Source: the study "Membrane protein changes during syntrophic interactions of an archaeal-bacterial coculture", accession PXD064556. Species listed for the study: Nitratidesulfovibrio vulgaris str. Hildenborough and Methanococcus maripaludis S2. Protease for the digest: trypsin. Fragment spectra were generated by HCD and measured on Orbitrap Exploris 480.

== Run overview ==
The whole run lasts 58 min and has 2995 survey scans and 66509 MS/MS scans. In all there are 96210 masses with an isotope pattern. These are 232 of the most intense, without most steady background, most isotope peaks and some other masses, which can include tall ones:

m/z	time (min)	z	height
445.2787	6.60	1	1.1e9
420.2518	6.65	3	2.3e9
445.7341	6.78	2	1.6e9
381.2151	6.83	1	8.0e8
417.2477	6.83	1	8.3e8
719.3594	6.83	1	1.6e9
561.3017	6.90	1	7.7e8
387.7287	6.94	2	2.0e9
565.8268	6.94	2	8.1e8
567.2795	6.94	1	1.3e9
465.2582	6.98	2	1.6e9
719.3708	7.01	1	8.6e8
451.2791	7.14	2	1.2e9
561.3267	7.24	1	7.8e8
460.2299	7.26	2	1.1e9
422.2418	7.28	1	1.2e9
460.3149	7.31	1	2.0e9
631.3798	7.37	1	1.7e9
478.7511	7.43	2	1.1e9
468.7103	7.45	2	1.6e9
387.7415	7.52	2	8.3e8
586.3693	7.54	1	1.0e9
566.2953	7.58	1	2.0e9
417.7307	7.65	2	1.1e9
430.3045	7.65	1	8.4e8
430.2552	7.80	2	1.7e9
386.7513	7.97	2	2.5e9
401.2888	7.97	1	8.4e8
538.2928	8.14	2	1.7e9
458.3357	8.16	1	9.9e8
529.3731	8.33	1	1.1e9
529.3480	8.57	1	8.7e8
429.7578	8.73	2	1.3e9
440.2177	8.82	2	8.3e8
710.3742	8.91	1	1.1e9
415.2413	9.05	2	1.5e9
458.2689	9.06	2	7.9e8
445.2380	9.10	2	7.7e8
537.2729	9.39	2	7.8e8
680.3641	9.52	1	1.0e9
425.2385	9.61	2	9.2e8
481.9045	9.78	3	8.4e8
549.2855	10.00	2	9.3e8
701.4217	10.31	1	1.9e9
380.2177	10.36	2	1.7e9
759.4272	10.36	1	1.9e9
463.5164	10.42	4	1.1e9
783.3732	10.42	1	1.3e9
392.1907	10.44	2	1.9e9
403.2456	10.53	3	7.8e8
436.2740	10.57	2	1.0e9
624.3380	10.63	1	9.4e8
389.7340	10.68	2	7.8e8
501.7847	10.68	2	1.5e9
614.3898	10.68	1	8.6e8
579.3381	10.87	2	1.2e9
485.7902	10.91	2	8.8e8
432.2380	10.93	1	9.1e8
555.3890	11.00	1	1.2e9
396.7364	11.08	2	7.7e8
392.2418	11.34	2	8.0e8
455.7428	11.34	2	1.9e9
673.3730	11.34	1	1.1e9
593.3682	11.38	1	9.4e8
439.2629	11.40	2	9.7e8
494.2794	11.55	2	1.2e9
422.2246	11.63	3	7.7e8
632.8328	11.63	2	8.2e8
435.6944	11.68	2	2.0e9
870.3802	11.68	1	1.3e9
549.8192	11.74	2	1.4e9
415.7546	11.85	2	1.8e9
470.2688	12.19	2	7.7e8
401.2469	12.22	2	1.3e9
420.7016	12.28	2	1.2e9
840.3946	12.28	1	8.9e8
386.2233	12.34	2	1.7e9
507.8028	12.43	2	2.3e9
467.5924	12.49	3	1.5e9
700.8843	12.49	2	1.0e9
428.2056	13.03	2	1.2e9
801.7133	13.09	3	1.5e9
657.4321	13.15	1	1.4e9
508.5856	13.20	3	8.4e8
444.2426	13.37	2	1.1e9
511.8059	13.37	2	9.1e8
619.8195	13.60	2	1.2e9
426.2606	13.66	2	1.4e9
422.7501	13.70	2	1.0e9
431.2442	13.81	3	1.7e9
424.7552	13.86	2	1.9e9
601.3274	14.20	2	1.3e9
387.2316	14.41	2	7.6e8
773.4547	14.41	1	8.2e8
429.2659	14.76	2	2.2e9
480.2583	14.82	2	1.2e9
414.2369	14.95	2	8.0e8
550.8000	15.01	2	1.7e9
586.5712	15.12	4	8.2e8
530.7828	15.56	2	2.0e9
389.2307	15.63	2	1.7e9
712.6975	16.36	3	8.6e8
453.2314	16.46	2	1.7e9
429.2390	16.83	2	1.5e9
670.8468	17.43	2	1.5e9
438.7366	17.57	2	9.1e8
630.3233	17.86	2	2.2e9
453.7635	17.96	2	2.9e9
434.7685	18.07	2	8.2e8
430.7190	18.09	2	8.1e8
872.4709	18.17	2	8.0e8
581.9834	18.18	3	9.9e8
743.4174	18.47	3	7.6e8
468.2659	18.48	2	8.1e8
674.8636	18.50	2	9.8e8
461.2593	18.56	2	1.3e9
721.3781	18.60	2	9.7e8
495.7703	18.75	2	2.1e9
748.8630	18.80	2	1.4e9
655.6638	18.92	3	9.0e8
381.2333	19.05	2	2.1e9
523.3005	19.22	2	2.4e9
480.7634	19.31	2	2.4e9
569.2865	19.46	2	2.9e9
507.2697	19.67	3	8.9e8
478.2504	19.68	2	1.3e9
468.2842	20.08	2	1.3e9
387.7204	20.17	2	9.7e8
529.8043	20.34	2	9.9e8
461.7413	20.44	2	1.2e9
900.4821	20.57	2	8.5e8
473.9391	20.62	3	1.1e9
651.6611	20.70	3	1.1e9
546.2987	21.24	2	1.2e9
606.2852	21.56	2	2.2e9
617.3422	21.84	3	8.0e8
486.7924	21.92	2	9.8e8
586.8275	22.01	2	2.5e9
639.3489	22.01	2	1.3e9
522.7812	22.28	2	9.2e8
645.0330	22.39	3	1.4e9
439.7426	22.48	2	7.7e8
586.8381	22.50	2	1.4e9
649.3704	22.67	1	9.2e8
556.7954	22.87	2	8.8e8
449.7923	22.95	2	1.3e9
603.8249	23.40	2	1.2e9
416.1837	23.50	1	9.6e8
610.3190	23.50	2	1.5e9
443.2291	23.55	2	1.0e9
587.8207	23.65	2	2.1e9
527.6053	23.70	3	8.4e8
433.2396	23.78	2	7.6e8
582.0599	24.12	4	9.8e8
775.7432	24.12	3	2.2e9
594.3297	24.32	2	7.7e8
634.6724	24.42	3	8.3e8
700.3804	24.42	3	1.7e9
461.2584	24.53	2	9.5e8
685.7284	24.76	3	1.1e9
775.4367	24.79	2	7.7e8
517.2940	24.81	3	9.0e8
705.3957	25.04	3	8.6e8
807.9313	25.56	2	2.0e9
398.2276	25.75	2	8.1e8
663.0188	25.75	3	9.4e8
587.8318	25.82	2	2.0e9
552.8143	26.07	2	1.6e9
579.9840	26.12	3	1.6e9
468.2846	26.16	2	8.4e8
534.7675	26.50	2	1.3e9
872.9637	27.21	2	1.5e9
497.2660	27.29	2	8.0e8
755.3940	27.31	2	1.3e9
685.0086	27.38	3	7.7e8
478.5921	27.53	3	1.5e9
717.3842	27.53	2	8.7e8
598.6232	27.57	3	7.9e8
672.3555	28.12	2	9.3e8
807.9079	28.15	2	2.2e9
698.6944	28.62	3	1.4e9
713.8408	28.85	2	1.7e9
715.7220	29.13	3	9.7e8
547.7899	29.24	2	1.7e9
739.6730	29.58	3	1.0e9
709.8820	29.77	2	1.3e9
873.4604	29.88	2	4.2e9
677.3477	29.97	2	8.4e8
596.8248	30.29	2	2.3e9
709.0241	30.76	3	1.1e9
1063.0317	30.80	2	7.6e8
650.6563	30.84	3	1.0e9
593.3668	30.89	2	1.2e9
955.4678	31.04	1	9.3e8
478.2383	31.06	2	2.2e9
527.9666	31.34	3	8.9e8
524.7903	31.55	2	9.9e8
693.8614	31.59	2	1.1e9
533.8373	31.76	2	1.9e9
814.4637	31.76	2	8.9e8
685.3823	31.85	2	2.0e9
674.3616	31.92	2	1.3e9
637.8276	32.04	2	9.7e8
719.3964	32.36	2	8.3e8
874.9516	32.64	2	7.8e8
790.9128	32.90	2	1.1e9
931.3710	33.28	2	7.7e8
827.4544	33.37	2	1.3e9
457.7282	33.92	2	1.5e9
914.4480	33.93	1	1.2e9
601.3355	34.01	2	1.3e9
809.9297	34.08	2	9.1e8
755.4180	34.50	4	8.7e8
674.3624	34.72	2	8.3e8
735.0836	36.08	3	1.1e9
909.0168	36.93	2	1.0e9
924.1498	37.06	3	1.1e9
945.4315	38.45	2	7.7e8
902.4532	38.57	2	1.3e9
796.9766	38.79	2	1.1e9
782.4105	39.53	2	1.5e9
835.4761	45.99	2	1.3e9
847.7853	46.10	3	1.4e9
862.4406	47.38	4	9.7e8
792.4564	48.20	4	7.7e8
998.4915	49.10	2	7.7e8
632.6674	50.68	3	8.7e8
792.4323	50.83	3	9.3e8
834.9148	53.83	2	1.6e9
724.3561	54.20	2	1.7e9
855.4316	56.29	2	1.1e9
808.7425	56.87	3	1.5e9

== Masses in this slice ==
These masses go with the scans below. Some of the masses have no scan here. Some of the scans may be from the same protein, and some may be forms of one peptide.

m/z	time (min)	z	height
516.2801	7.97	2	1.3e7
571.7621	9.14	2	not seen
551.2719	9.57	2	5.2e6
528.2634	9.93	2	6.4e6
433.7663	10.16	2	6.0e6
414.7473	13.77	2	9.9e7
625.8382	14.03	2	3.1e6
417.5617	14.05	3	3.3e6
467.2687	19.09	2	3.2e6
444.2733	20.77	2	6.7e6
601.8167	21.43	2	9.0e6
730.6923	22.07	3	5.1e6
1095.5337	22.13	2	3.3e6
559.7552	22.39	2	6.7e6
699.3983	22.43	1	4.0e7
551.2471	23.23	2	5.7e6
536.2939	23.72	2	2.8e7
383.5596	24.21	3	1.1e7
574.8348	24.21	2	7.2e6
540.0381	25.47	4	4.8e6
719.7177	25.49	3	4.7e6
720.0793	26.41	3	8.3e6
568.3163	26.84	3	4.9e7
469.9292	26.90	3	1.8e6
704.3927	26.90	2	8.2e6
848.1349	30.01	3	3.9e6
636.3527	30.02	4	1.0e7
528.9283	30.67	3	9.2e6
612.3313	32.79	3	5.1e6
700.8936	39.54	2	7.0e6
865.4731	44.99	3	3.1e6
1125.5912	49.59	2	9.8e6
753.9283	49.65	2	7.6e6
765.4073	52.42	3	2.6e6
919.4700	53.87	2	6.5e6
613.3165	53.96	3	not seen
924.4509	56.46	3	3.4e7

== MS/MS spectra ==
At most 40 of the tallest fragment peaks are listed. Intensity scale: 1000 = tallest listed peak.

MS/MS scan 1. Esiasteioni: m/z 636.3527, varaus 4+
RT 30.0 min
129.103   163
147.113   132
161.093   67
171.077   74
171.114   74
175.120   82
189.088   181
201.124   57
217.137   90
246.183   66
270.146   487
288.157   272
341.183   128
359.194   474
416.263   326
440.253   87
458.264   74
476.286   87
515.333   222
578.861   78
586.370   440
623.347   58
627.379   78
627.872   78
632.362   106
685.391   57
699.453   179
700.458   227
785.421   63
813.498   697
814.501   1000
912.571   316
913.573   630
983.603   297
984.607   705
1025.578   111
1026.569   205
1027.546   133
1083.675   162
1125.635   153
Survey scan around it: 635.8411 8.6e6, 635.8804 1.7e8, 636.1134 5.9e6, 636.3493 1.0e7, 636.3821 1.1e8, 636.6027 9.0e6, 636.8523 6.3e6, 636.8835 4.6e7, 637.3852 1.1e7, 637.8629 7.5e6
ID: KGITPEDDSLLKEIEKNGVTVTR (tentative)
From: TRAP transporter solute receptor DctP (dctP, Q72E72, Nitratidesulfovibrio vulgaris), if the peptide is right
Matched peaks: 175.120 y1+ | 476.286 y4+ | 632.362 y6+ | 623.347 y11++ | 458.264 y4-H2O+
Another precursor seems to contribute: STVAVNLAVGLAR (2+), giving 189.088 b2+ | 288.157 b3+ | 359.194 b4+ | 416.263 y4+ | 515.333 y5+ | 586.370 y6+ | 685.391 b7+ | 699.453 y7+ | 813.498 y8+ | 983.603 y10+

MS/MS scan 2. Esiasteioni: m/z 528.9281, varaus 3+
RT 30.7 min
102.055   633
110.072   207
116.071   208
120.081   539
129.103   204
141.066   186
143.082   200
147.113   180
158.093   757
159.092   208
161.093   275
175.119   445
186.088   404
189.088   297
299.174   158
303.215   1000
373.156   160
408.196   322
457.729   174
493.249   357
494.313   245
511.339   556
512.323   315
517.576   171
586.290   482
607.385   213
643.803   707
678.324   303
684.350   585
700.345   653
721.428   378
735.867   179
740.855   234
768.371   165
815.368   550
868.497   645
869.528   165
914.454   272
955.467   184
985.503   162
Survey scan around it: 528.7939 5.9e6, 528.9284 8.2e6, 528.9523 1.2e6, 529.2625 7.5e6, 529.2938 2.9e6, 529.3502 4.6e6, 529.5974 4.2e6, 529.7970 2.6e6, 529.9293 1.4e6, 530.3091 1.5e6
ID: NALDWAVHEMDKR (confident)
From: FtsK/SpoIIIE family protein (DVU_1667, Q72BG9, Nitratidesulfovibrio vulgaris)
Matched peaks: 175.119 y1+ | 303.215 y2+ | 678.324 y5+ | 408.196 y6++ | 914.454 y7+ | 457.729 y7++ | 985.503 y8+ | 493.249 y8++ | 586.290 y9++ | 643.803 y10++ | 700.345 y11++ | 735.867 y12++ | 186.088 b2+ | 299.174 b3+ | 158.093 a2+ | 102.055 imm. E | 110.072 imm. H | 159.092 imm. W

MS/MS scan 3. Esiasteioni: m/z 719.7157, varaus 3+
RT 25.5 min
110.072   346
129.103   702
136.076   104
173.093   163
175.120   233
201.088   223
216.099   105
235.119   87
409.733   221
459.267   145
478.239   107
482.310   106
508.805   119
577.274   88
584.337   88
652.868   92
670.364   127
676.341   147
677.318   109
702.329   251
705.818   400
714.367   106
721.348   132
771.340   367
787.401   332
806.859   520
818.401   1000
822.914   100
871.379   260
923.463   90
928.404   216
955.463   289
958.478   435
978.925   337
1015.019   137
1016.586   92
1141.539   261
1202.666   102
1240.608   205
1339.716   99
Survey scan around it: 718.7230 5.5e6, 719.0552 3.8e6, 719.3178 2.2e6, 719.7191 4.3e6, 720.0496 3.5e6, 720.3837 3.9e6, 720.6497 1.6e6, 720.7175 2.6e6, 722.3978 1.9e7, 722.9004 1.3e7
ID: KLAEAAPHVVWHPGWMTAR (confident)
From: Thiosulfate reductase, putative (DVU_0173, Q72FP0, Nitratidesulfovibrio vulgaris)
Matched peaks: 175.120 y1+ | 478.239 y4+ | 721.348 y6+ | 818.401 y7+ | 955.463 y8+ | 1141.539 y9+ | 1240.608 y10+ | 787.401 y13++ | 822.914 y14++ | 958.478 y17++ | 1015.019 y18++ | 584.337 b6+ | 409.733 b8++ | 459.267 b9++ | 1016.586 b10+ | 508.805 b10++ | 1202.666 b11+ | 1339.716 b12+ | 670.364 b12++ | 173.093 internal TA | 201.088 internal AE | 235.119 internal PH | 110.072 imm. H

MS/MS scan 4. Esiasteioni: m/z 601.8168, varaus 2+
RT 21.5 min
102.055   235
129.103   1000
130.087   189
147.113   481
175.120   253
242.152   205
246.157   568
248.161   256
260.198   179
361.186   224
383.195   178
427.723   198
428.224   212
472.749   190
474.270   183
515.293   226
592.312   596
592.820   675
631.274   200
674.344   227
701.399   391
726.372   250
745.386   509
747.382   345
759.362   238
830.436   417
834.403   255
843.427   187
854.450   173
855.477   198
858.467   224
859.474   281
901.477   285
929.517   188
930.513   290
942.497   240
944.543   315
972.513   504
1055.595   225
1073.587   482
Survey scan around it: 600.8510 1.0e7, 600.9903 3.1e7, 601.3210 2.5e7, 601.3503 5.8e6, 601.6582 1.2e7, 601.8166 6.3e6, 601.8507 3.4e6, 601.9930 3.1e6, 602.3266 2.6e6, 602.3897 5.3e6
ID: QTAAENLIDAR at M+1 (confident)
From: TRAP transporter solute receptor DctP (dctP, Q72E72, Nitratidesulfovibrio vulgaris)
Matched peaks: 175.120 y1+ | 246.157 y2+ | 361.186 y3+ | 474.270 y4+ | 701.399 y6+ | 830.436 y7+ | 901.477 y8+ | 972.513 y9+ | 592.312 precursor-H2O++ | 102.055 imm. E

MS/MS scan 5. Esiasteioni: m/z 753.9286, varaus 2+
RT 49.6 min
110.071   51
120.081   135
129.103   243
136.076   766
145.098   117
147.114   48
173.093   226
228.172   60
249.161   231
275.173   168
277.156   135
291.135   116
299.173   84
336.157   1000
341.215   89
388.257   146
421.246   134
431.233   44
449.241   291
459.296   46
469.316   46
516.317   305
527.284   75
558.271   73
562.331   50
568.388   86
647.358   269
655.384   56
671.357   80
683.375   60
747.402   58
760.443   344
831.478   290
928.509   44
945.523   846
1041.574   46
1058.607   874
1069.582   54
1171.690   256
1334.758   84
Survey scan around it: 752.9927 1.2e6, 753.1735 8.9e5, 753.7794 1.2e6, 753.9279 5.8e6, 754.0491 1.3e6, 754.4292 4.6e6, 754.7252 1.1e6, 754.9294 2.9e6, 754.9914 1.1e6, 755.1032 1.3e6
ID: TAYIINALMGAIGAK (confident)
From: Thiosulfate reductase, putative (DVU_0173, Q72FP0, Nitratidesulfovibrio vulgaris)
Matched peaks: 147.114 y1+ | 275.173 y3+ | 388.257 y4+ | 459.296 y5+ | 516.317 y6+ | 647.358 y7+ | 760.443 y8+ | 831.478 y9+ | 945.523 y10+ | 1058.607 y11+ | 1171.690 y12+ | 1334.758 y13+ | 173.093 b2+ | 336.157 b3+ | 449.241 b4+ | 562.331 b5+ | 747.402 b7+ | 129.103 y1-H2O+ | 1041.574 y11-NH3+ | 431.233 b4-H2O+ | 145.098 a2+ | 421.246 a4+ | 249.161 internal YI-CO | 277.156 internal YI | 299.173 internal INA | 136.076 imm. Y

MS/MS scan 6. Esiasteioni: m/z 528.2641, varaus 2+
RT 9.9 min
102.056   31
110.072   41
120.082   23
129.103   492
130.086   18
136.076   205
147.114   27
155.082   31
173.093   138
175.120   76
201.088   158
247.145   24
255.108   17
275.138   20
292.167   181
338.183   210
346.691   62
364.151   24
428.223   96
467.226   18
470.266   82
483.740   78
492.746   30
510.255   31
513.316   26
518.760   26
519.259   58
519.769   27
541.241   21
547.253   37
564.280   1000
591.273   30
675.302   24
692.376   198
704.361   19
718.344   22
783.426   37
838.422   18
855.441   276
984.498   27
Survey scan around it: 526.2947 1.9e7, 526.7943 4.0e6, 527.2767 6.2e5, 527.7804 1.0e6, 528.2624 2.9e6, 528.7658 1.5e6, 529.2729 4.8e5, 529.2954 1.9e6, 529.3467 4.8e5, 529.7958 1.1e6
ID: AEYKPEYR (confident)
From: TRAP transporter solute receptor DctP (dctP, Q72E72, Nitratidesulfovibrio vulgaris)
Matched peaks: 175.120 y1+ | 338.183 y2+ | 467.226 y3+ | 564.280 y4+ | 692.376 y5+ | 346.691 y5++ | 855.441 y6+ | 428.223 y6++ | 492.746 y7++ | 201.088 b2+ | 364.151 b3+ | 718.344 b6+ | 547.253 y4-NH3+ | 483.740 y7-H2O++ | 173.093 a2+ | 519.259 precursor-H2O++ | 292.167 internal YK | 102.056 imm. E | 136.076 imm. Y

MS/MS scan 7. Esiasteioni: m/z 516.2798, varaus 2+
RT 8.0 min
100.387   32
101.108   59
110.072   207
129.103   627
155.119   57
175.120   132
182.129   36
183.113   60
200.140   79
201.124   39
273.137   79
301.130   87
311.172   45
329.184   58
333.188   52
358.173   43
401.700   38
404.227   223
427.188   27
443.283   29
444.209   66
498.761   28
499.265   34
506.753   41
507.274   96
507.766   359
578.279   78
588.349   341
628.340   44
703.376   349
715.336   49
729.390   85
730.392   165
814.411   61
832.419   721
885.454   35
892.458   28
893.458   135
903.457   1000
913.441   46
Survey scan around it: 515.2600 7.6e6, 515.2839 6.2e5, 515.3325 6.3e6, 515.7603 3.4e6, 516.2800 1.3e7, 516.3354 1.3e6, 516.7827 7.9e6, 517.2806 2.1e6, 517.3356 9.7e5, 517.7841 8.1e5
ID: KAEDAIAASR (confident)
From: TRAP transporter solute receptor DctP (dctP, Q72E72, Nitratidesulfovibrio vulgaris)
Matched peaks: 175.120 y1+ | 333.188 y3+ | 404.227 y4+ | 588.349 y6+ | 703.376 y7+ | 832.419 y8+ | 903.457 y9+ | 200.140 b2+ | 329.184 b3+ | 444.209 b4+ | 814.411 y8-H2O+ | 885.454 y9-H2O+ | 182.129 b2-H2O+ | 183.113 b2-NH3+ | 311.172 b3-H2O+ | 427.188 b4-NH3+ | 101.108 a1+ | 507.274 precursor-H2O++ | 507.766 precursor-NH3++

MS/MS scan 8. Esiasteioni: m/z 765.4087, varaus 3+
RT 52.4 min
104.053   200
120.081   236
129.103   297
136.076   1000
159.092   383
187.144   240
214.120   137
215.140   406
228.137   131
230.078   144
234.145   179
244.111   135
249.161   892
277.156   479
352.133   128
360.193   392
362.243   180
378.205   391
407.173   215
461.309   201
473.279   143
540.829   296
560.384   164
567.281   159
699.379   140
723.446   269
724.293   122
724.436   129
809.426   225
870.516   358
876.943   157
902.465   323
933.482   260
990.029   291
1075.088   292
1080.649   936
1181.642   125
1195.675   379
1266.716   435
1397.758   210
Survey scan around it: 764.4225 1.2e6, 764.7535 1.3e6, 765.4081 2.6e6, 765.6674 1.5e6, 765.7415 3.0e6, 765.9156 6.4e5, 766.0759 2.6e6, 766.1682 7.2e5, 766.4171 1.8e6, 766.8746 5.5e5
ID: YLTLWGYMADPLFYVVSKK (confident)
From: TRAP transporter solute receptor DctP (dctP, Q72E72, Nitratidesulfovibrio vulgaris)
Matched peaks: 362.243 y3+ | 461.309 y4+ | 560.384 y5+ | 723.446 y6+ | 870.516 y7+ | 1080.649 y9+ | 540.829 y9++ | 1195.675 y10+ | 1266.716 y11+ | 1397.758 y12+ | 699.379 y12++ | 809.426 y14++ | 902.465 y15++ | 277.156 b2+ | 378.205 b3+ | 129.103 y1-H2O+ | 360.193 b3-H2O+ | 473.279 b4-H2O+ | 249.161 a2+ | 187.144 internal LT-CO | 215.140 internal LT | 244.111 internal WG | 352.133 internal GYM | 407.173 internal WGY | 104.053 imm. M | 120.081 imm. F | 136.076 imm. Y | 159.092 imm. W

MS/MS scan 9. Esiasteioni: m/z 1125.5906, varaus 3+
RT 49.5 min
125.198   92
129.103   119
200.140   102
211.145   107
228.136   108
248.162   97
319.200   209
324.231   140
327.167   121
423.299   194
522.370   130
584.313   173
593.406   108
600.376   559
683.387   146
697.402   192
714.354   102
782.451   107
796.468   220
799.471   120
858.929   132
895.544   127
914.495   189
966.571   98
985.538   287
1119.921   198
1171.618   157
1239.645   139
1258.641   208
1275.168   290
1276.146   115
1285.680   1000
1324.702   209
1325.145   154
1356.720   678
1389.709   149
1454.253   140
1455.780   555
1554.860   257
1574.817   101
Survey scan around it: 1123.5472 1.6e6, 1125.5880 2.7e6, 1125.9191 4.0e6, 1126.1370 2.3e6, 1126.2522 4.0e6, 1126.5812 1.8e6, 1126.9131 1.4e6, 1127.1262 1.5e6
ID: VVGSPIFIDGFTALGANPTQMSWADAQPALATK (fairly confident)
From: TRAP transporter solute receptor DctP (dctP, Q72E72, Nitratidesulfovibrio vulgaris)
Matched peaks: 248.162 y2+ | 319.200 y3+ | 600.376 y6+ | 799.471 y8+ | 914.495 y9+ | 1171.618 y11+ | 1258.641 y12+ | 985.538 b10+ | 129.103 y1-H2O+ | 782.451 y8-NH3+ | 327.167 internal PTQ
Another precursor seems to contribute: MELPILVVAPDTAEQVSAIVR (2+), giving 584.313 b5+ | 697.402 b6+ | 796.468 b7+ | 966.571 b9+ | 1285.680 y12+ | 1356.720 y13+ | 1455.780 y14+ | 1554.860 y15+

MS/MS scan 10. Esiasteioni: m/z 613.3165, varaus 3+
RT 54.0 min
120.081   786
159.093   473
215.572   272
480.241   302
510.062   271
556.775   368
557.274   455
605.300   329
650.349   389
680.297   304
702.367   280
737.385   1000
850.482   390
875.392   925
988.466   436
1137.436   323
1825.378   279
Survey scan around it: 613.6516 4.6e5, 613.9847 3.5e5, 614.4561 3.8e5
ID: KEEDMLEILSGIFEGK (fairly confident)
From: Chorismate synthase (aroC, Q6LXL7, Methanococcus maripaludis)
Matched peaks: 480.241 y4+ | 650.349 y6+ | 737.385 y7+ | 850.482 y8+ | 875.392 b7+ | 988.466 b8+ | 120.081 imm. F

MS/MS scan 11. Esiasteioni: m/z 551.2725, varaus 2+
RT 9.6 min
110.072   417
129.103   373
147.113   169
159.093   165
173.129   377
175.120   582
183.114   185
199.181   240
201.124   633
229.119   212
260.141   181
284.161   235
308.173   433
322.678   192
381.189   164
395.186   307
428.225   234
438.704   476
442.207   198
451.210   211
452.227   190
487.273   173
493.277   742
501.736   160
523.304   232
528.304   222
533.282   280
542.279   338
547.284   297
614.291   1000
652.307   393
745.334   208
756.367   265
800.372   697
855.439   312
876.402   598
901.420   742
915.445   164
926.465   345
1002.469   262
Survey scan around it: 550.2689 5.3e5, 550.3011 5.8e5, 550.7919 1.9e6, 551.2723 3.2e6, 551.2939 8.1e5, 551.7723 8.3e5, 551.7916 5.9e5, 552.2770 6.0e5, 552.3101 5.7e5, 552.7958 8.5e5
ID: VTTWGESHGK (confident)
From: Chorismate synthase (aroC, Q6LXL7, Methanococcus maripaludis)
Matched peaks: 147.113 y1+ | 428.225 y4+ | 614.291 y6+ | 800.372 y7+ | 901.420 y8+ | 451.210 y8++ | 1002.469 y9+ | 501.736 y9++ | 201.124 b2+ | 129.103 y1-H2O+ | 442.207 y8-H2O++ | 183.114 b2-H2O+ | 284.161 b3-H2O+ | 173.129 a2+ | 110.072 imm. H | 159.093 imm. W

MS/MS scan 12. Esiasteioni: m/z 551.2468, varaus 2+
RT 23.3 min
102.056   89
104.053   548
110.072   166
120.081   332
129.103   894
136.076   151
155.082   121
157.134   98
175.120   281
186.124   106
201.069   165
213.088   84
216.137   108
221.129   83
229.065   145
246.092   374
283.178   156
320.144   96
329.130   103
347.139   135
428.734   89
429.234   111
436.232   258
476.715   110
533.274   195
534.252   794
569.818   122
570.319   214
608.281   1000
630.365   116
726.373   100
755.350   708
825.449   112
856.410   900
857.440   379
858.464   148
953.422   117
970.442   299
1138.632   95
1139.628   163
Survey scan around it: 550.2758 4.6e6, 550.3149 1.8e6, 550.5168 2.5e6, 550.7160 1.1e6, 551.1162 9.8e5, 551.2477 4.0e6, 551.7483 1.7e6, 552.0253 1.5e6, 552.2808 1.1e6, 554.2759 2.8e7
ID: MNTFGDNFR (confident)
From: Chorismate synthase (aroC, Q6LXL7, Methanococcus maripaludis)
Matched peaks: 175.120 y1+ | 436.232 y3+ | 608.281 y5+ | 755.350 y6+ | 970.442 y8+ | 246.092 b2+ | 347.139 b3+ | 953.422 y8-NH3+ | 476.715 y8-H2O++ | 229.065 b2-NH3+ | 329.130 b3-H2O+ | 104.053 imm. M | 120.081 imm. F

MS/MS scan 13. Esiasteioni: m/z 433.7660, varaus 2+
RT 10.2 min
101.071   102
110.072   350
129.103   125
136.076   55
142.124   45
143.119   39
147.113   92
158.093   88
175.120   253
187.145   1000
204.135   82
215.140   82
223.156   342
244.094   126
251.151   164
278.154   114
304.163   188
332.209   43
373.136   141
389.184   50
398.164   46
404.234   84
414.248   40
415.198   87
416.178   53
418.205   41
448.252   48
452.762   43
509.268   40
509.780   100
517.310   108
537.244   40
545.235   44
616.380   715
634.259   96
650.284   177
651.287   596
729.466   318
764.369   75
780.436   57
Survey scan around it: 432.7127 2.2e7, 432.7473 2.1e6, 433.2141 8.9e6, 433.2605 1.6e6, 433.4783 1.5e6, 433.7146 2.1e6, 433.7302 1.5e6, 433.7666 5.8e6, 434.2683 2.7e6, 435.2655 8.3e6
ID: HIVLQTR (fairly confident)
From: Thiosulfate reductase, putative (DVU_0173, Q72FP0, Nitratidesulfovibrio vulgaris)
Matched peaks: 175.120 y1+ | 517.310 y4+ | 616.380 y5+ | 729.466 y6+ | 251.151 b2+ | 158.093 y1-NH3+ | 332.209 b3-H2O+ | 223.156 a2+ | 101.071 imm. Q | 110.072 imm. H

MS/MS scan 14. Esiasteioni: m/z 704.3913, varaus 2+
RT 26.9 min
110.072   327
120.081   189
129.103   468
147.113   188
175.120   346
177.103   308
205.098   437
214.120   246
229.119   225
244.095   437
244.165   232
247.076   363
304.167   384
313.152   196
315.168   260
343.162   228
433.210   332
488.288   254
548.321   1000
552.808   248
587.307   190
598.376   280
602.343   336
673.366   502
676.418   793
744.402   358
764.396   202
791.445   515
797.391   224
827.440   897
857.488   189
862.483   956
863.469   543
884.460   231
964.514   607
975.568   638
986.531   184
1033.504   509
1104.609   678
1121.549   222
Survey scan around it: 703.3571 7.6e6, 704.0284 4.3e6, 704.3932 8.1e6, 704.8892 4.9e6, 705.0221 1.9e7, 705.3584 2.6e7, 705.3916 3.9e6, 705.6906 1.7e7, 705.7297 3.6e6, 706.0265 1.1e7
ID: GFVELADKPLYR (confident)
From: Thiosulfate reductase, putative (DVU_0173, Q72FP0, Nitratidesulfovibrio vulgaris)
Matched peaks: 175.120 y1+ | 548.321 y4+ | 676.418 y5+ | 791.445 y6+ | 862.483 y7+ | 975.568 y8+ | 488.288 y8++ | 1104.609 y9+ | 552.808 y9++ | 602.343 y10++ | 205.098 b2+ | 304.167 b3+ | 433.210 b4+ | 177.103 a2+ | 229.119 internal VE | 315.168 internal ADK | 120.081 imm. F

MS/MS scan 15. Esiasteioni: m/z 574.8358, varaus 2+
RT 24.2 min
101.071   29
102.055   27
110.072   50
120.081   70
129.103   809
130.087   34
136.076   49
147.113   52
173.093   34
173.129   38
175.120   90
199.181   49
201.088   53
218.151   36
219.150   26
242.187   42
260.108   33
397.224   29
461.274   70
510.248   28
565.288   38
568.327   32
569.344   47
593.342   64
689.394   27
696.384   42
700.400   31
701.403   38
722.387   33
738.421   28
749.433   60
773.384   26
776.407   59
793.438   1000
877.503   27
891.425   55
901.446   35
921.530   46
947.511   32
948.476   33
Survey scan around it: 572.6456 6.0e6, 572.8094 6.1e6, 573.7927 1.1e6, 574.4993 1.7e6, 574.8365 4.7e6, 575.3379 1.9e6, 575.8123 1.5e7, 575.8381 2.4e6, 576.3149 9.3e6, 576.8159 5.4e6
ID: GGLKPQFFVR (confident)
From: Thiosulfate reductase, putative (DVU_0173, Q72FP0, Nitratidesulfovibrio vulgaris)
Matched peaks: 175.120 y1+ | 568.327 y4+ | 696.384 y5+ | 793.438 y6+ | 397.224 y6++ | 921.530 y7+ | 461.274 y7++ | 776.407 y6-NH3+ | 242.187 internal LK | 101.071 imm. Q | 120.081 imm. F

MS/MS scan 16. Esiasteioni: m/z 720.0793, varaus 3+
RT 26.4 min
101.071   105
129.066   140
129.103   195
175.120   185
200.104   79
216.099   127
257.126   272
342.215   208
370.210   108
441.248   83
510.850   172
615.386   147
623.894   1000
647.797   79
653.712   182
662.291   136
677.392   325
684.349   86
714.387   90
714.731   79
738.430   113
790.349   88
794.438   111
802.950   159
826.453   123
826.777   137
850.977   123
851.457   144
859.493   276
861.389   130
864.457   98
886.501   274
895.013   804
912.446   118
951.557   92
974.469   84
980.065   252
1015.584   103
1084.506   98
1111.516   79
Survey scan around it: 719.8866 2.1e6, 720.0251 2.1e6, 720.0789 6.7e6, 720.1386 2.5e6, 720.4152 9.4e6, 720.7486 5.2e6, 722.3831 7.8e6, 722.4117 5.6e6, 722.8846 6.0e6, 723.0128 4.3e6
ID: GAAGIALENDPERPLRPLIR (confident)
From: Thiosulfate reductase, putative (DVU_0173, Q72FP0, Nitratidesulfovibrio vulgaris)
Matched peaks: 175.120 y1+ | 510.850 y8++ | 623.894 y10++ | 738.430 y12++ | 802.950 y13++ | 859.493 y14++ | 895.013 y15++ | 951.557 y16++ | 980.065 y17++ | 653.712 y17+++ | 1015.584 y18++ | 677.392 y18+++ | 129.066 b2+ | 200.104 b3+ | 257.126 b4+ | 370.210 b5+ | 441.248 b6+ | 912.446 b10+ | 615.386 y10-NH3++ | 794.438 y13-NH3++ | 850.977 y14-NH3++ | 886.501 y15-NH3++ | 101.071 a2+ | 342.215 a5+

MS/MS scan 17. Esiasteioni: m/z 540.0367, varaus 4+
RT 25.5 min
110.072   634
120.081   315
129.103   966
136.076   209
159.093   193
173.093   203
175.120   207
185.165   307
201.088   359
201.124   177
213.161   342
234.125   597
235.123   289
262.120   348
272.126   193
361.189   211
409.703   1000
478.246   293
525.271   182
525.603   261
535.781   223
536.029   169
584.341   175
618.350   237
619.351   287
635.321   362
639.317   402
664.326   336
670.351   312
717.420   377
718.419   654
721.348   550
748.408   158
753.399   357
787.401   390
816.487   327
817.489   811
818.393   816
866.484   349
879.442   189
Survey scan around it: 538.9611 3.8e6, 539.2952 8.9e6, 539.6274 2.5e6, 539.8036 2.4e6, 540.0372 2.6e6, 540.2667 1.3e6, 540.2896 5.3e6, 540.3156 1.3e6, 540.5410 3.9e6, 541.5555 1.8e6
Same neutral mass as scan 3, at another charge and at about the same time. Shared peaks include scan 3's b6+, y1+, y4+, y6+, y7+ and y13++.
ID: KLAEAAPHVVWHPGWMTAR (fairly confident)
From: Thiosulfate reductase, putative (DVU_0173, Q72FP0, Nitratidesulfovibrio vulgaris)
Matched peaks: 175.120 y1+ | 478.246 y4+ | 664.326 y5+ | 721.348 y6+ | 818.393 y7+ | 409.703 y7++ | 670.351 y11++ | 787.401 y13++ | 525.271 y13+++ | 639.317 y17+++ | 584.341 b6+ | 535.781 precursor-NH3++++ | 272.126 internal AEA | 110.072 imm. H | 159.093 imm. W | 525.603 y13+++ isotope | 536.029 precursor-NH3++++ isotope

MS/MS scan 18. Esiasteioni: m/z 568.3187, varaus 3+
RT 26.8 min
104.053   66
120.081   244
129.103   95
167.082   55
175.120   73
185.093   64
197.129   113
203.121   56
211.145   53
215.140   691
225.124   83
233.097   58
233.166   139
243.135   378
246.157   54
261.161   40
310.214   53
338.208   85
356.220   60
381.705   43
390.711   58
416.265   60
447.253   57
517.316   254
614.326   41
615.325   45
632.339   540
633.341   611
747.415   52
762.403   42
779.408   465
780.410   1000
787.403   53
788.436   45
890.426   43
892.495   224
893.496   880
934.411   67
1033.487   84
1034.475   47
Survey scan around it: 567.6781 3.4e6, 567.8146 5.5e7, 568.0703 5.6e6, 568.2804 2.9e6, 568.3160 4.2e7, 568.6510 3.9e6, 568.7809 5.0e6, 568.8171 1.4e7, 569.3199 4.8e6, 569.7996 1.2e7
ID: ATRPVFDKWAEVVGK (tentative)
From: TRAP transporter solute receptor DctP (dctP, Q72E72, Nitratidesulfovibrio vulgaris), if the peptide is right
Matched peaks: 788.436 y7+ | 787.403 b7+ | 129.103 y1-H2O+ | 120.081 imm. F

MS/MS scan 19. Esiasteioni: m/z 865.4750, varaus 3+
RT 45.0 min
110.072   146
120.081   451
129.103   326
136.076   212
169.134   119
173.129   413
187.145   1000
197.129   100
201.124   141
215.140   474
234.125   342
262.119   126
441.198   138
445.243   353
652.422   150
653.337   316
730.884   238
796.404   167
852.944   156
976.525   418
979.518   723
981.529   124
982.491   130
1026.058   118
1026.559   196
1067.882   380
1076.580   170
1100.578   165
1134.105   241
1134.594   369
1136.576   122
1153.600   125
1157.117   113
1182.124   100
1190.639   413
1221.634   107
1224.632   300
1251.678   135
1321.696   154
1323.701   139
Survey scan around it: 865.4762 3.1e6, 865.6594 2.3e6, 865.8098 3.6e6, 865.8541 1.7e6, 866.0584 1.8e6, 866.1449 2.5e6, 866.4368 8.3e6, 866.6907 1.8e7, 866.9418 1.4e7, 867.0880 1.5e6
ID: TILDTVGAEFLLGKGDMLFKPSGGK (fairly confident)
From: FtsK/SpoIIIE family protein (DVU_1667, Q72BG9, Nitratidesulfovibrio vulgaris)
Matched peaks: 445.243 y5+ | 1136.576 y11+ | 1321.696 y13+ | 976.525 y19++ | 1026.058 y20++ | 1076.580 y21++ | 1134.105 y22++ | 1190.639 y23++ | 215.140 b2+ | 129.103 y1-H2O+ | 1182.124 y23-NH3++ | 197.129 b2-H2O+ | 187.145 a2+ | 173.129 internal TV-CO | 201.124 internal TV | 120.081 imm. F | 1026.559 y20++ isotope

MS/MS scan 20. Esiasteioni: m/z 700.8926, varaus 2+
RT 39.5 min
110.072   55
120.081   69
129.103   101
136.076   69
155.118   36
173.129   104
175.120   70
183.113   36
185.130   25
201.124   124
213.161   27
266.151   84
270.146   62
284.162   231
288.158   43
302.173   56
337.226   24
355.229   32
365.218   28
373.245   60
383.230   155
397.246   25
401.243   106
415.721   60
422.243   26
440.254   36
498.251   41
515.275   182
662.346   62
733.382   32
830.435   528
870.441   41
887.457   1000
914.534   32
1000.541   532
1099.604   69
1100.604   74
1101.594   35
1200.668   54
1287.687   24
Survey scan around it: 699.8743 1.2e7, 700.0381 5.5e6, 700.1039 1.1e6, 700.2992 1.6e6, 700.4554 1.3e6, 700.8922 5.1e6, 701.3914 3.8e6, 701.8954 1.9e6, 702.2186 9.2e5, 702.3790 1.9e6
ID: LSTVLGPAFPWGR (confident)
From: TRAP transporter solute receptor DctP (dctP, Q72E72, Nitratidesulfovibrio vulgaris)
Matched peaks: 175.120 y1+ | 515.275 y4+ | 662.346 y5+ | 733.382 y6+ | 830.435 y7+ | 415.721 y7++ | 887.457 y8+ | 1000.541 y9+ | 1099.604 y10+ | 1200.668 y11+ | 1287.687 y12+ | 201.124 b2+ | 302.173 b3+ | 401.243 b4+ | 498.251 y4-NH3+ | 183.113 b2-H2O+ | 284.162 b3-H2O+ | 383.230 b4-H2O+ | 173.129 a2+ | 373.245 a4+ | 213.161 internal VL | 270.146 internal STV-H2O | 288.158 internal STV | 120.081 imm. F | 1100.604 y10+ isotope

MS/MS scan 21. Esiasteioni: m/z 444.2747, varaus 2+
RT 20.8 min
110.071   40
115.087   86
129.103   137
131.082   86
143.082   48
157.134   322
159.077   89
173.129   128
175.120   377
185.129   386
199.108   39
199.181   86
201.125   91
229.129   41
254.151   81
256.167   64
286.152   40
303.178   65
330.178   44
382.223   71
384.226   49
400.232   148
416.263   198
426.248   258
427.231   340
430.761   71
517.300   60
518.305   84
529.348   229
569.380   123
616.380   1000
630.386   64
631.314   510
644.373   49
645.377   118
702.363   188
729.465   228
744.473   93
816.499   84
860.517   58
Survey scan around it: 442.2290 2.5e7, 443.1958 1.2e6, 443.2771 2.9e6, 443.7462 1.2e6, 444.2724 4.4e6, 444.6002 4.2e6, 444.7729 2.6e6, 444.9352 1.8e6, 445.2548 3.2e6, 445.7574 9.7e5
ID: ASISLIQR (confident)
From: FtsK/SpoIIIE family protein (DVU_1667, Q72BG9, Nitratidesulfovibrio vulgaris)
Matched peaks: 175.120 y1+ | 303.178 y2+ | 416.263 y3+ | 529.348 y4+ | 616.380 y5+ | 729.465 y6+ | 816.499 y7+ | 159.077 b2+ | 286.152 y2-NH3+ | 254.151 b3-H2O+ | 131.082 a2+ | 173.129 internal SI-CO | 201.125 internal SI

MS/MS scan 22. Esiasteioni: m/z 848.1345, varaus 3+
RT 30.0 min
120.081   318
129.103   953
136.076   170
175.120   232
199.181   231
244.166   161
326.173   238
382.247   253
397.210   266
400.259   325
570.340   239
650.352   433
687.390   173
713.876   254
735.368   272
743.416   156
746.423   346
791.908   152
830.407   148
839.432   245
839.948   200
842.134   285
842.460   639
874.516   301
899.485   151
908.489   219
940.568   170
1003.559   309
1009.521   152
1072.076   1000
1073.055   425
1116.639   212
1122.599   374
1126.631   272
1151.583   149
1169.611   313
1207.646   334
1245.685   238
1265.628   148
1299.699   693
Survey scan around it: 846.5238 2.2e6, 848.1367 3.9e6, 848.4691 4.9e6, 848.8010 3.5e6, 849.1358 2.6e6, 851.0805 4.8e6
ID: KGITPEDDSLLKEIEKNGVTVTR (fairly confident)
From: TRAP transporter solute receptor DctP (dctP, Q72E72, Nitratidesulfovibrio vulgaris)
Matched peaks: 175.120 y1+ | 746.423 y7+ | 874.516 y8+ | 1003.559 y9+ | 1116.639 y10+ | 1245.685 y11+ | 687.390 y12++ | 1072.076 y19++ | 1122.599 y20++ | 1207.646 y22++ | 400.259 b4+ | 1169.611 b11+ | 713.876 b13++ | 382.247 b4-H2O+ | 842.134 precursor-H2O+++ | 842.460 precursor-NH3+++

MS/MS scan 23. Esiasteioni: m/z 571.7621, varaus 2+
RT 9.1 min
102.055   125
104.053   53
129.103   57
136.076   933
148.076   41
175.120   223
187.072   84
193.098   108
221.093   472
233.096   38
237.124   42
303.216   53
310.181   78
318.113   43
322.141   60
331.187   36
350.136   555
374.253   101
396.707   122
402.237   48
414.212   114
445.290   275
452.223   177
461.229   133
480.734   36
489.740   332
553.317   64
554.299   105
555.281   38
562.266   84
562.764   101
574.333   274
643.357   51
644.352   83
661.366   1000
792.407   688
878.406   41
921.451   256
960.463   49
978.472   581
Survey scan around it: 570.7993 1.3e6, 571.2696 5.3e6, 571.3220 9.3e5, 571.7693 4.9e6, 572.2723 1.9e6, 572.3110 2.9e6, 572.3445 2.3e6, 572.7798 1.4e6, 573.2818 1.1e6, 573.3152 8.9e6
ID: TYAEMRDEK (tentative)
From: Aldehyde oxidoreductase (mop, Q72BS5, Nitratidesulfovibrio vulgaris), if the peptide is right
Matched peaks: 878.406 y7+ | 129.103 y1-H2O+ | 237.124 a2+ | 562.764 precursor-H2O++ | 102.055 imm. E | 104.053 imm. M | 136.076 imm. Y
Another precursor seems to contribute: YGEMSEAAKR (2+), giving 175.120 y1+ | 221.093 b2+ | 303.216 y2+ | 350.136 b3+ | 374.253 y3+ | 445.290 y4+ | 574.333 y5+ | 661.366 y6+ | 792.407 y7+ | 921.451 y8+ | 978.472 y9+

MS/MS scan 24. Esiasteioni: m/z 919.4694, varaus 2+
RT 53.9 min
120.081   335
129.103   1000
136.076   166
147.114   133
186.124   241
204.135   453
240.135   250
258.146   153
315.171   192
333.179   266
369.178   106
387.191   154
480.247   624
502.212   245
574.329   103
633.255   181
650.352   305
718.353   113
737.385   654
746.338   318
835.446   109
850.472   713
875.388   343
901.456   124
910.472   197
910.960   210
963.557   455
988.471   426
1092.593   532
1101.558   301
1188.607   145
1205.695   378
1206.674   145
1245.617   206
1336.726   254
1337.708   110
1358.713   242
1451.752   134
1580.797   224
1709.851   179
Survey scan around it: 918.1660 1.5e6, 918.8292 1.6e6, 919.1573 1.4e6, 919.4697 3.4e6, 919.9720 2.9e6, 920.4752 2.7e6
Same neutral mass as scan 10, at another charge and at about the same time. Shared peaks include scan 10's b7+, b8+, y4+, y6+, y7+ and y8+.
ID: KEEDMLEILSGIFEGK (confident)
From: Chorismate synthase (aroC, Q6LXL7, Methanococcus maripaludis)
Matched peaks: 147.114 y1+ | 204.135 y2+ | 333.179 y3+ | 480.247 y4+ | 650.352 y6+ | 737.385 y7+ | 850.472 y8+ | 963.557 y9+ | 1092.593 y10+ | 1205.695 y11+ | 1336.726 y12+ | 1451.752 y13+ | 1580.797 y14+ | 1709.851 y15+ | 258.146 b2+ | 387.191 b3+ | 502.212 b4+ | 633.255 b5+ | 746.338 b6+ | 875.388 b7+ | 988.471 b8+ | 1101.558 b9+ | 1245.617 b11+ | 129.103 y1-H2O+ | 186.124 y2-H2O+ | 315.171 y3-H2O+ | 240.135 b2-H2O+ | 369.178 b3-H2O+ | 910.472 precursor-H2O++ | 910.960 precursor-NH3++ | 120.081 imm. F

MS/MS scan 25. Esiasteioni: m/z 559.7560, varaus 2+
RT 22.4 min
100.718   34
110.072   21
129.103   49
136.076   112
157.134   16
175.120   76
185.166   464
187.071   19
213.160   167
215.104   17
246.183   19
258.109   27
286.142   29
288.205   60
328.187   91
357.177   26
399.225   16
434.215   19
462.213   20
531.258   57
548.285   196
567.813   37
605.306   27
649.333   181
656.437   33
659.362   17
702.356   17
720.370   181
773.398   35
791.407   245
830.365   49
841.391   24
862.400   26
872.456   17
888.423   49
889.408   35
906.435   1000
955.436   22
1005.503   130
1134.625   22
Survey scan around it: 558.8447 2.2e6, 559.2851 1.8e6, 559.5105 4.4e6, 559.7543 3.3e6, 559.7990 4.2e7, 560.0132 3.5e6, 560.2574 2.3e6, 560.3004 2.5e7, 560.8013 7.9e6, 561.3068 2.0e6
ID: YNDSFMVSR (fairly confident)
From: Thiosulfate reductase, putative (DVU_0173, Q72FP0, Nitratidesulfovibrio vulgaris)
Matched peaks: 175.120 y1+ | 841.391 y7+ | 955.436 y8+ | 136.076 imm. Y
Another precursor seems to contribute: IVDAATPFER (2+), giving 213.160 b2+ | 328.187 b3+ | 399.225 b4+ | 548.285 y4+ | 649.333 y5+ | 720.370 y6+ | 791.407 y7+ | 906.435 y8+ | 1005.503 y9+

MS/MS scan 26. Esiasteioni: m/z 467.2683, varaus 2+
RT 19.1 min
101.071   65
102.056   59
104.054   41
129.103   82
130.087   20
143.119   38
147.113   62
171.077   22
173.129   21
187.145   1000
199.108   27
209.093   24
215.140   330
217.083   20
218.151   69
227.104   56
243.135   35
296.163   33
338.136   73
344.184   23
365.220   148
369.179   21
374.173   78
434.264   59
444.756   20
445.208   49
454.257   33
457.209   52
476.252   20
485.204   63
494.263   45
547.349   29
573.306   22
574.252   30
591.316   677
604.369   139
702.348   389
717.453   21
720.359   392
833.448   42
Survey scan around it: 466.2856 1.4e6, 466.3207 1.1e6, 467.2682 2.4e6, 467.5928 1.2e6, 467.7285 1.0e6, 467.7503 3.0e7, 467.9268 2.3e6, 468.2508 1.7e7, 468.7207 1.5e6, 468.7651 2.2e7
ID: ESLGLTSVK (fairly confident)
From: Aldehyde oxidoreductase (mop, Q72BS5, Nitratidesulfovibrio vulgaris)
Matched peaks: 147.113 y1+ | 434.264 y4+ | 547.349 y5+ | 604.369 y6+ | 717.453 y7+ | 217.083 b2+ | 129.103 y1-H2O+ | 130.087 y1-NH3+ | 369.179 b4-H2O+ | 102.056 a1+
Another precursor seems to contribute: TLEPEFAK (2+), giving 215.140 b2+ | 218.151 y2+ | 344.184 b3+ | 365.220 y3+ | 494.263 y4+ | 591.316 y5+ | 720.359 y6+ | 833.448 y7+

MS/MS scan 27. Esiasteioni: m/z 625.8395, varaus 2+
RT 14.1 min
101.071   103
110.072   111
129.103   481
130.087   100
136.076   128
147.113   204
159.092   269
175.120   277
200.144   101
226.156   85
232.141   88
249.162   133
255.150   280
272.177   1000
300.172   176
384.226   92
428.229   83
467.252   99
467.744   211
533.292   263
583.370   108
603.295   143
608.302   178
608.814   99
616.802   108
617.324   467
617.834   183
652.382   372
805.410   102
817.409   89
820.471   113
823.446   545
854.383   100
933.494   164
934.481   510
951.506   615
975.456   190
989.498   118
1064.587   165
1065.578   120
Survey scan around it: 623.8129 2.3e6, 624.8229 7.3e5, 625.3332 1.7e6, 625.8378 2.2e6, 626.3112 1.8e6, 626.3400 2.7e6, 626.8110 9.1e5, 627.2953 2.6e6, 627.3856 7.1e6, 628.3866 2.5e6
ID: WIQGNPHSALK (confident)
From: Thiosulfate reductase, putative (DVU_0173, Q72FP0, Nitratidesulfovibrio vulgaris)
Matched peaks: 147.113 y1+ | 652.382 y6+ | 823.446 y8+ | 951.506 y9+ | 1064.587 y10+ | 300.172 b2+ | 428.229 b3+ | 129.103 y1-H2O+ | 130.087 y1-NH3+ | 933.494 y9-H2O+ | 934.481 y9-NH3+ | 467.252 y9-H2O++ | 467.744 y9-NH3++ | 272.177 a2+ | 617.324 precursor-NH3++ | 101.071 imm. Q | 110.072 imm. H | 159.092 imm. W

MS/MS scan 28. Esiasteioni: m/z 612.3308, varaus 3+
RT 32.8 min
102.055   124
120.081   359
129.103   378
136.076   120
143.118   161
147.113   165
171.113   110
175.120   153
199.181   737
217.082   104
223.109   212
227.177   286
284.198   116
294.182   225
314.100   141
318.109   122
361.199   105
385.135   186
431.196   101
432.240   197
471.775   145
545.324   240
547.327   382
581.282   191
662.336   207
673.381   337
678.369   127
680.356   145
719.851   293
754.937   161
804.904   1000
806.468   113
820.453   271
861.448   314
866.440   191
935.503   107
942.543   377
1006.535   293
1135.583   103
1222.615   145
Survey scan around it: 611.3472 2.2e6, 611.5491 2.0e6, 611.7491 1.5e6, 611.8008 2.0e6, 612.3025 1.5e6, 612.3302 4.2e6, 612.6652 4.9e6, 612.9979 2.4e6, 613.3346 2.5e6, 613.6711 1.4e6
ID: ILGIDTSEAEKMPGVFK (confident)
From: Aldehyde oxidoreductase (mop, Q72BS5, Nitratidesulfovibrio vulgaris)
Matched peaks: 147.113 y1+ | 294.182 y2+ | 547.327 y5+ | 678.369 y6+ | 806.468 y7+ | 935.503 y8+ | 1006.535 y9+ | 1135.583 y10+ | 1222.615 y11+ | 662.336 y12++ | 719.851 y13++ | 804.904 y15++ | 861.448 y16++ | 227.177 b2+ | 284.198 b3+ | 129.103 y1-H2O+ | 199.181 a2+ | 143.118 internal LG-CO | 171.113 internal LG | 102.055 imm. E | 120.081 imm. F
Another precursor seems to contribute: ESDAFQLAWR (2+), giving 175.120 y1+ | 217.082 b2+ | 361.199 y2+ | 432.240 y3+ | 545.324 y4+ | 673.381 y5+ | 820.453 y6+

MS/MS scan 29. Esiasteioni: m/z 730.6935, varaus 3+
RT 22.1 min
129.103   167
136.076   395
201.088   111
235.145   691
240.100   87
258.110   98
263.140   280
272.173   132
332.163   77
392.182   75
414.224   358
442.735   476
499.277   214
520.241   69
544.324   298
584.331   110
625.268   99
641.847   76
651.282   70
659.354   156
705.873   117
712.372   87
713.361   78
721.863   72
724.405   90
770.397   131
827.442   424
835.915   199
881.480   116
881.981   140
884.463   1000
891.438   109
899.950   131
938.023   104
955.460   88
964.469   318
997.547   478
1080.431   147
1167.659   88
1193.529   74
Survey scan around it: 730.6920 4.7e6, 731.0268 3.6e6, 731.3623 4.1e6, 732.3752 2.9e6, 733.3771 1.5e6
ID: YVEQMEQDGIIGPADGSKPR (confident)
From: FtsK/SpoIIIE family protein (DVU_1667, Q72BG9, Nitratidesulfovibrio vulgaris)
Matched peaks: 272.173 y2+ | 544.324 y5+ | 659.354 y6+ | 827.442 y8+ | 414.224 y8++ | 884.463 y9+ | 442.735 y9++ | 997.547 y10+ | 499.277 y10++ | 1167.659 y12+ | 584.331 y12++ | 641.847 y13++ | 705.873 y14++ | 770.397 y15++ | 835.915 y16++ | 899.950 y17++ | 964.469 y18++ | 263.140 b2+ | 392.182 b3+ | 520.241 b4+ | 651.282 b5+ | 1080.431 b9+ | 1193.529 b10+ | 712.372 y7-H2O+ | 713.361 y7-NH3+ | 891.438 y17-NH3++ | 955.460 y18-H2O++ | 235.145 a2+ | 240.100 internal EQ-H2O | 258.110 internal EQ | 136.076 imm. Y

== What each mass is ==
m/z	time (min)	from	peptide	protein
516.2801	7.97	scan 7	KAEDAIAASR	dctP
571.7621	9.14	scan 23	TYAEMRDEK (uncertain)	mop, if the peptide is right
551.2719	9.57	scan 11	VTTWGESHGK	aroC
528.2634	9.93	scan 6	AEYKPEYR	dctP
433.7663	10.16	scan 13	HIVLQTR	Thiosulfate reductase, putative (Q72FP0)
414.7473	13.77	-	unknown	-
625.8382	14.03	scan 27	WIQGNPHSALK	Thiosulfate reductase, putative (Q72FP0)
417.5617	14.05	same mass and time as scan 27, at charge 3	WIQGNPHSALK	Thiosulfate reductase, putative (Q72FP0)
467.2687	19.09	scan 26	ESLGLTSVK	mop
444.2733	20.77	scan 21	ASISLIQR	FtsK/SpoIIIE family protein (Q72BG9)
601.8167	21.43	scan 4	QTAAENLIDAR at M+1	dctP
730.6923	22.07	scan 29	YVEQMEQDGIIGPADGSKPR	FtsK/SpoIIIE family protein (Q72BG9)
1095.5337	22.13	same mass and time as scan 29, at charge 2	YVEQMEQDGIIGPADGSKPR	FtsK/SpoIIIE family protein (Q72BG9)
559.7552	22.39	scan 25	YNDSFMVSR	Thiosulfate reductase, putative (Q72FP0)
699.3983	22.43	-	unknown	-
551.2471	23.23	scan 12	MNTFGDNFR	aroC
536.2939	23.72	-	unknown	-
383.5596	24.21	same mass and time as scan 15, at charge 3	GGLKPQFFVR	Thiosulfate reductase, putative (Q72FP0)
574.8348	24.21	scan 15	GGLKPQFFVR	Thiosulfate reductase, putative (Q72FP0)
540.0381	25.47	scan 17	KLAEAAPHVVWHPGWMTAR	Thiosulfate reductase, putative (Q72FP0)
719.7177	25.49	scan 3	KLAEAAPHVVWHPGWMTAR	Thiosulfate reductase, putative (Q72FP0)
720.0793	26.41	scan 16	GAAGIALENDPERPLRPLIR	Thiosulfate reductase, putative (Q72FP0)
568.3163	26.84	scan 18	ATRPVFDKWAEVVGK (uncertain)	dctP, if the peptide is right
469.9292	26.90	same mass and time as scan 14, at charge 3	GFVELADKPLYR	Thiosulfate reductase, putative (Q72FP0)
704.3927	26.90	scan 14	GFVELADKPLYR	Thiosulfate reductase, putative (Q72FP0)
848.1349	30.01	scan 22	KGITPEDDSLLKEIEKNGVTVTR	dctP
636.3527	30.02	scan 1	KGITPEDDSLLKEIEKNGVTVTR (uncertain)	dctP, if the peptide is right
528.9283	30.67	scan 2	NALDWAVHEMDKR	FtsK/SpoIIIE family protein (Q72BG9)
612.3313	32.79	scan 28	ILGIDTSEAEKMPGVFK	mop
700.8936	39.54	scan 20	LSTVLGPAFPWGR	dctP
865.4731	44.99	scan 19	TILDTVGAEFLLGKGDMLFKPSGGK	FtsK/SpoIIIE family protein (Q72BG9)
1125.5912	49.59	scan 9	VVGSPIFIDGFTALGANPTQMSWADAQPALATK	dctP
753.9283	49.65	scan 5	TAYIINALMGAIGAK	Thiosulfate reductase, putative (Q72FP0)
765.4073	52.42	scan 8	YLTLWGYMADPLFYVVSKK	dctP
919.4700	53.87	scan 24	KEEDMLEILSGIFEGK	aroC
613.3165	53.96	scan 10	KEEDMLEILSGIFEGK	aroC
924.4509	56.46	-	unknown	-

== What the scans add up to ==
- Scans 2, 19, 21 and 29: 4 peptides of FtsK/SpoIIIE family protein (DVU_1667, Q72BG9, Nitratidesulfovibrio vulgaris). These scans cover residues 511-523, 634-658, 731-738 and 750-769 of its 776 residues.
- Scans 3, 5, 13, 14, 15, 16, 17, 25 and 27: 8 peptides of Thiosulfate reductase, putative (DVU_0173, Q72FP0, Nitratidesulfovibrio vulgaris). These scans cover residues 66-76, 83-102, 199-205, 315-357, 485-494 and 550-561 of its 733 residues.
- Scans 4, 6, 7, 8, 9, 20 and 22: 7 peptides of TRAP transporter solute receptor DctP (dctP, Q72E72, Nitratidesulfovibrio vulgaris). These scans cover residues 22-42, 172-204, 228-246, 265-298 and 329-338 of its 338 residues. Scans 1 and 18 may belong here too.
- Scans 10, 11, 12 and 24: 3 peptides of Chorismate synthase (aroC, Q6LXL7, Methanococcus maripaludis). These scans cover residues 1-19 and 58-73 of its 373 residues.
- Scans 26 and 28: 2 peptides of Aldehyde oxidoreductase (mop, Q72BS5, Nitratidesulfovibrio vulgaris). These scans cover residues 29-37 and 222-238 of its 906 residues. Scan 23 may belong here too.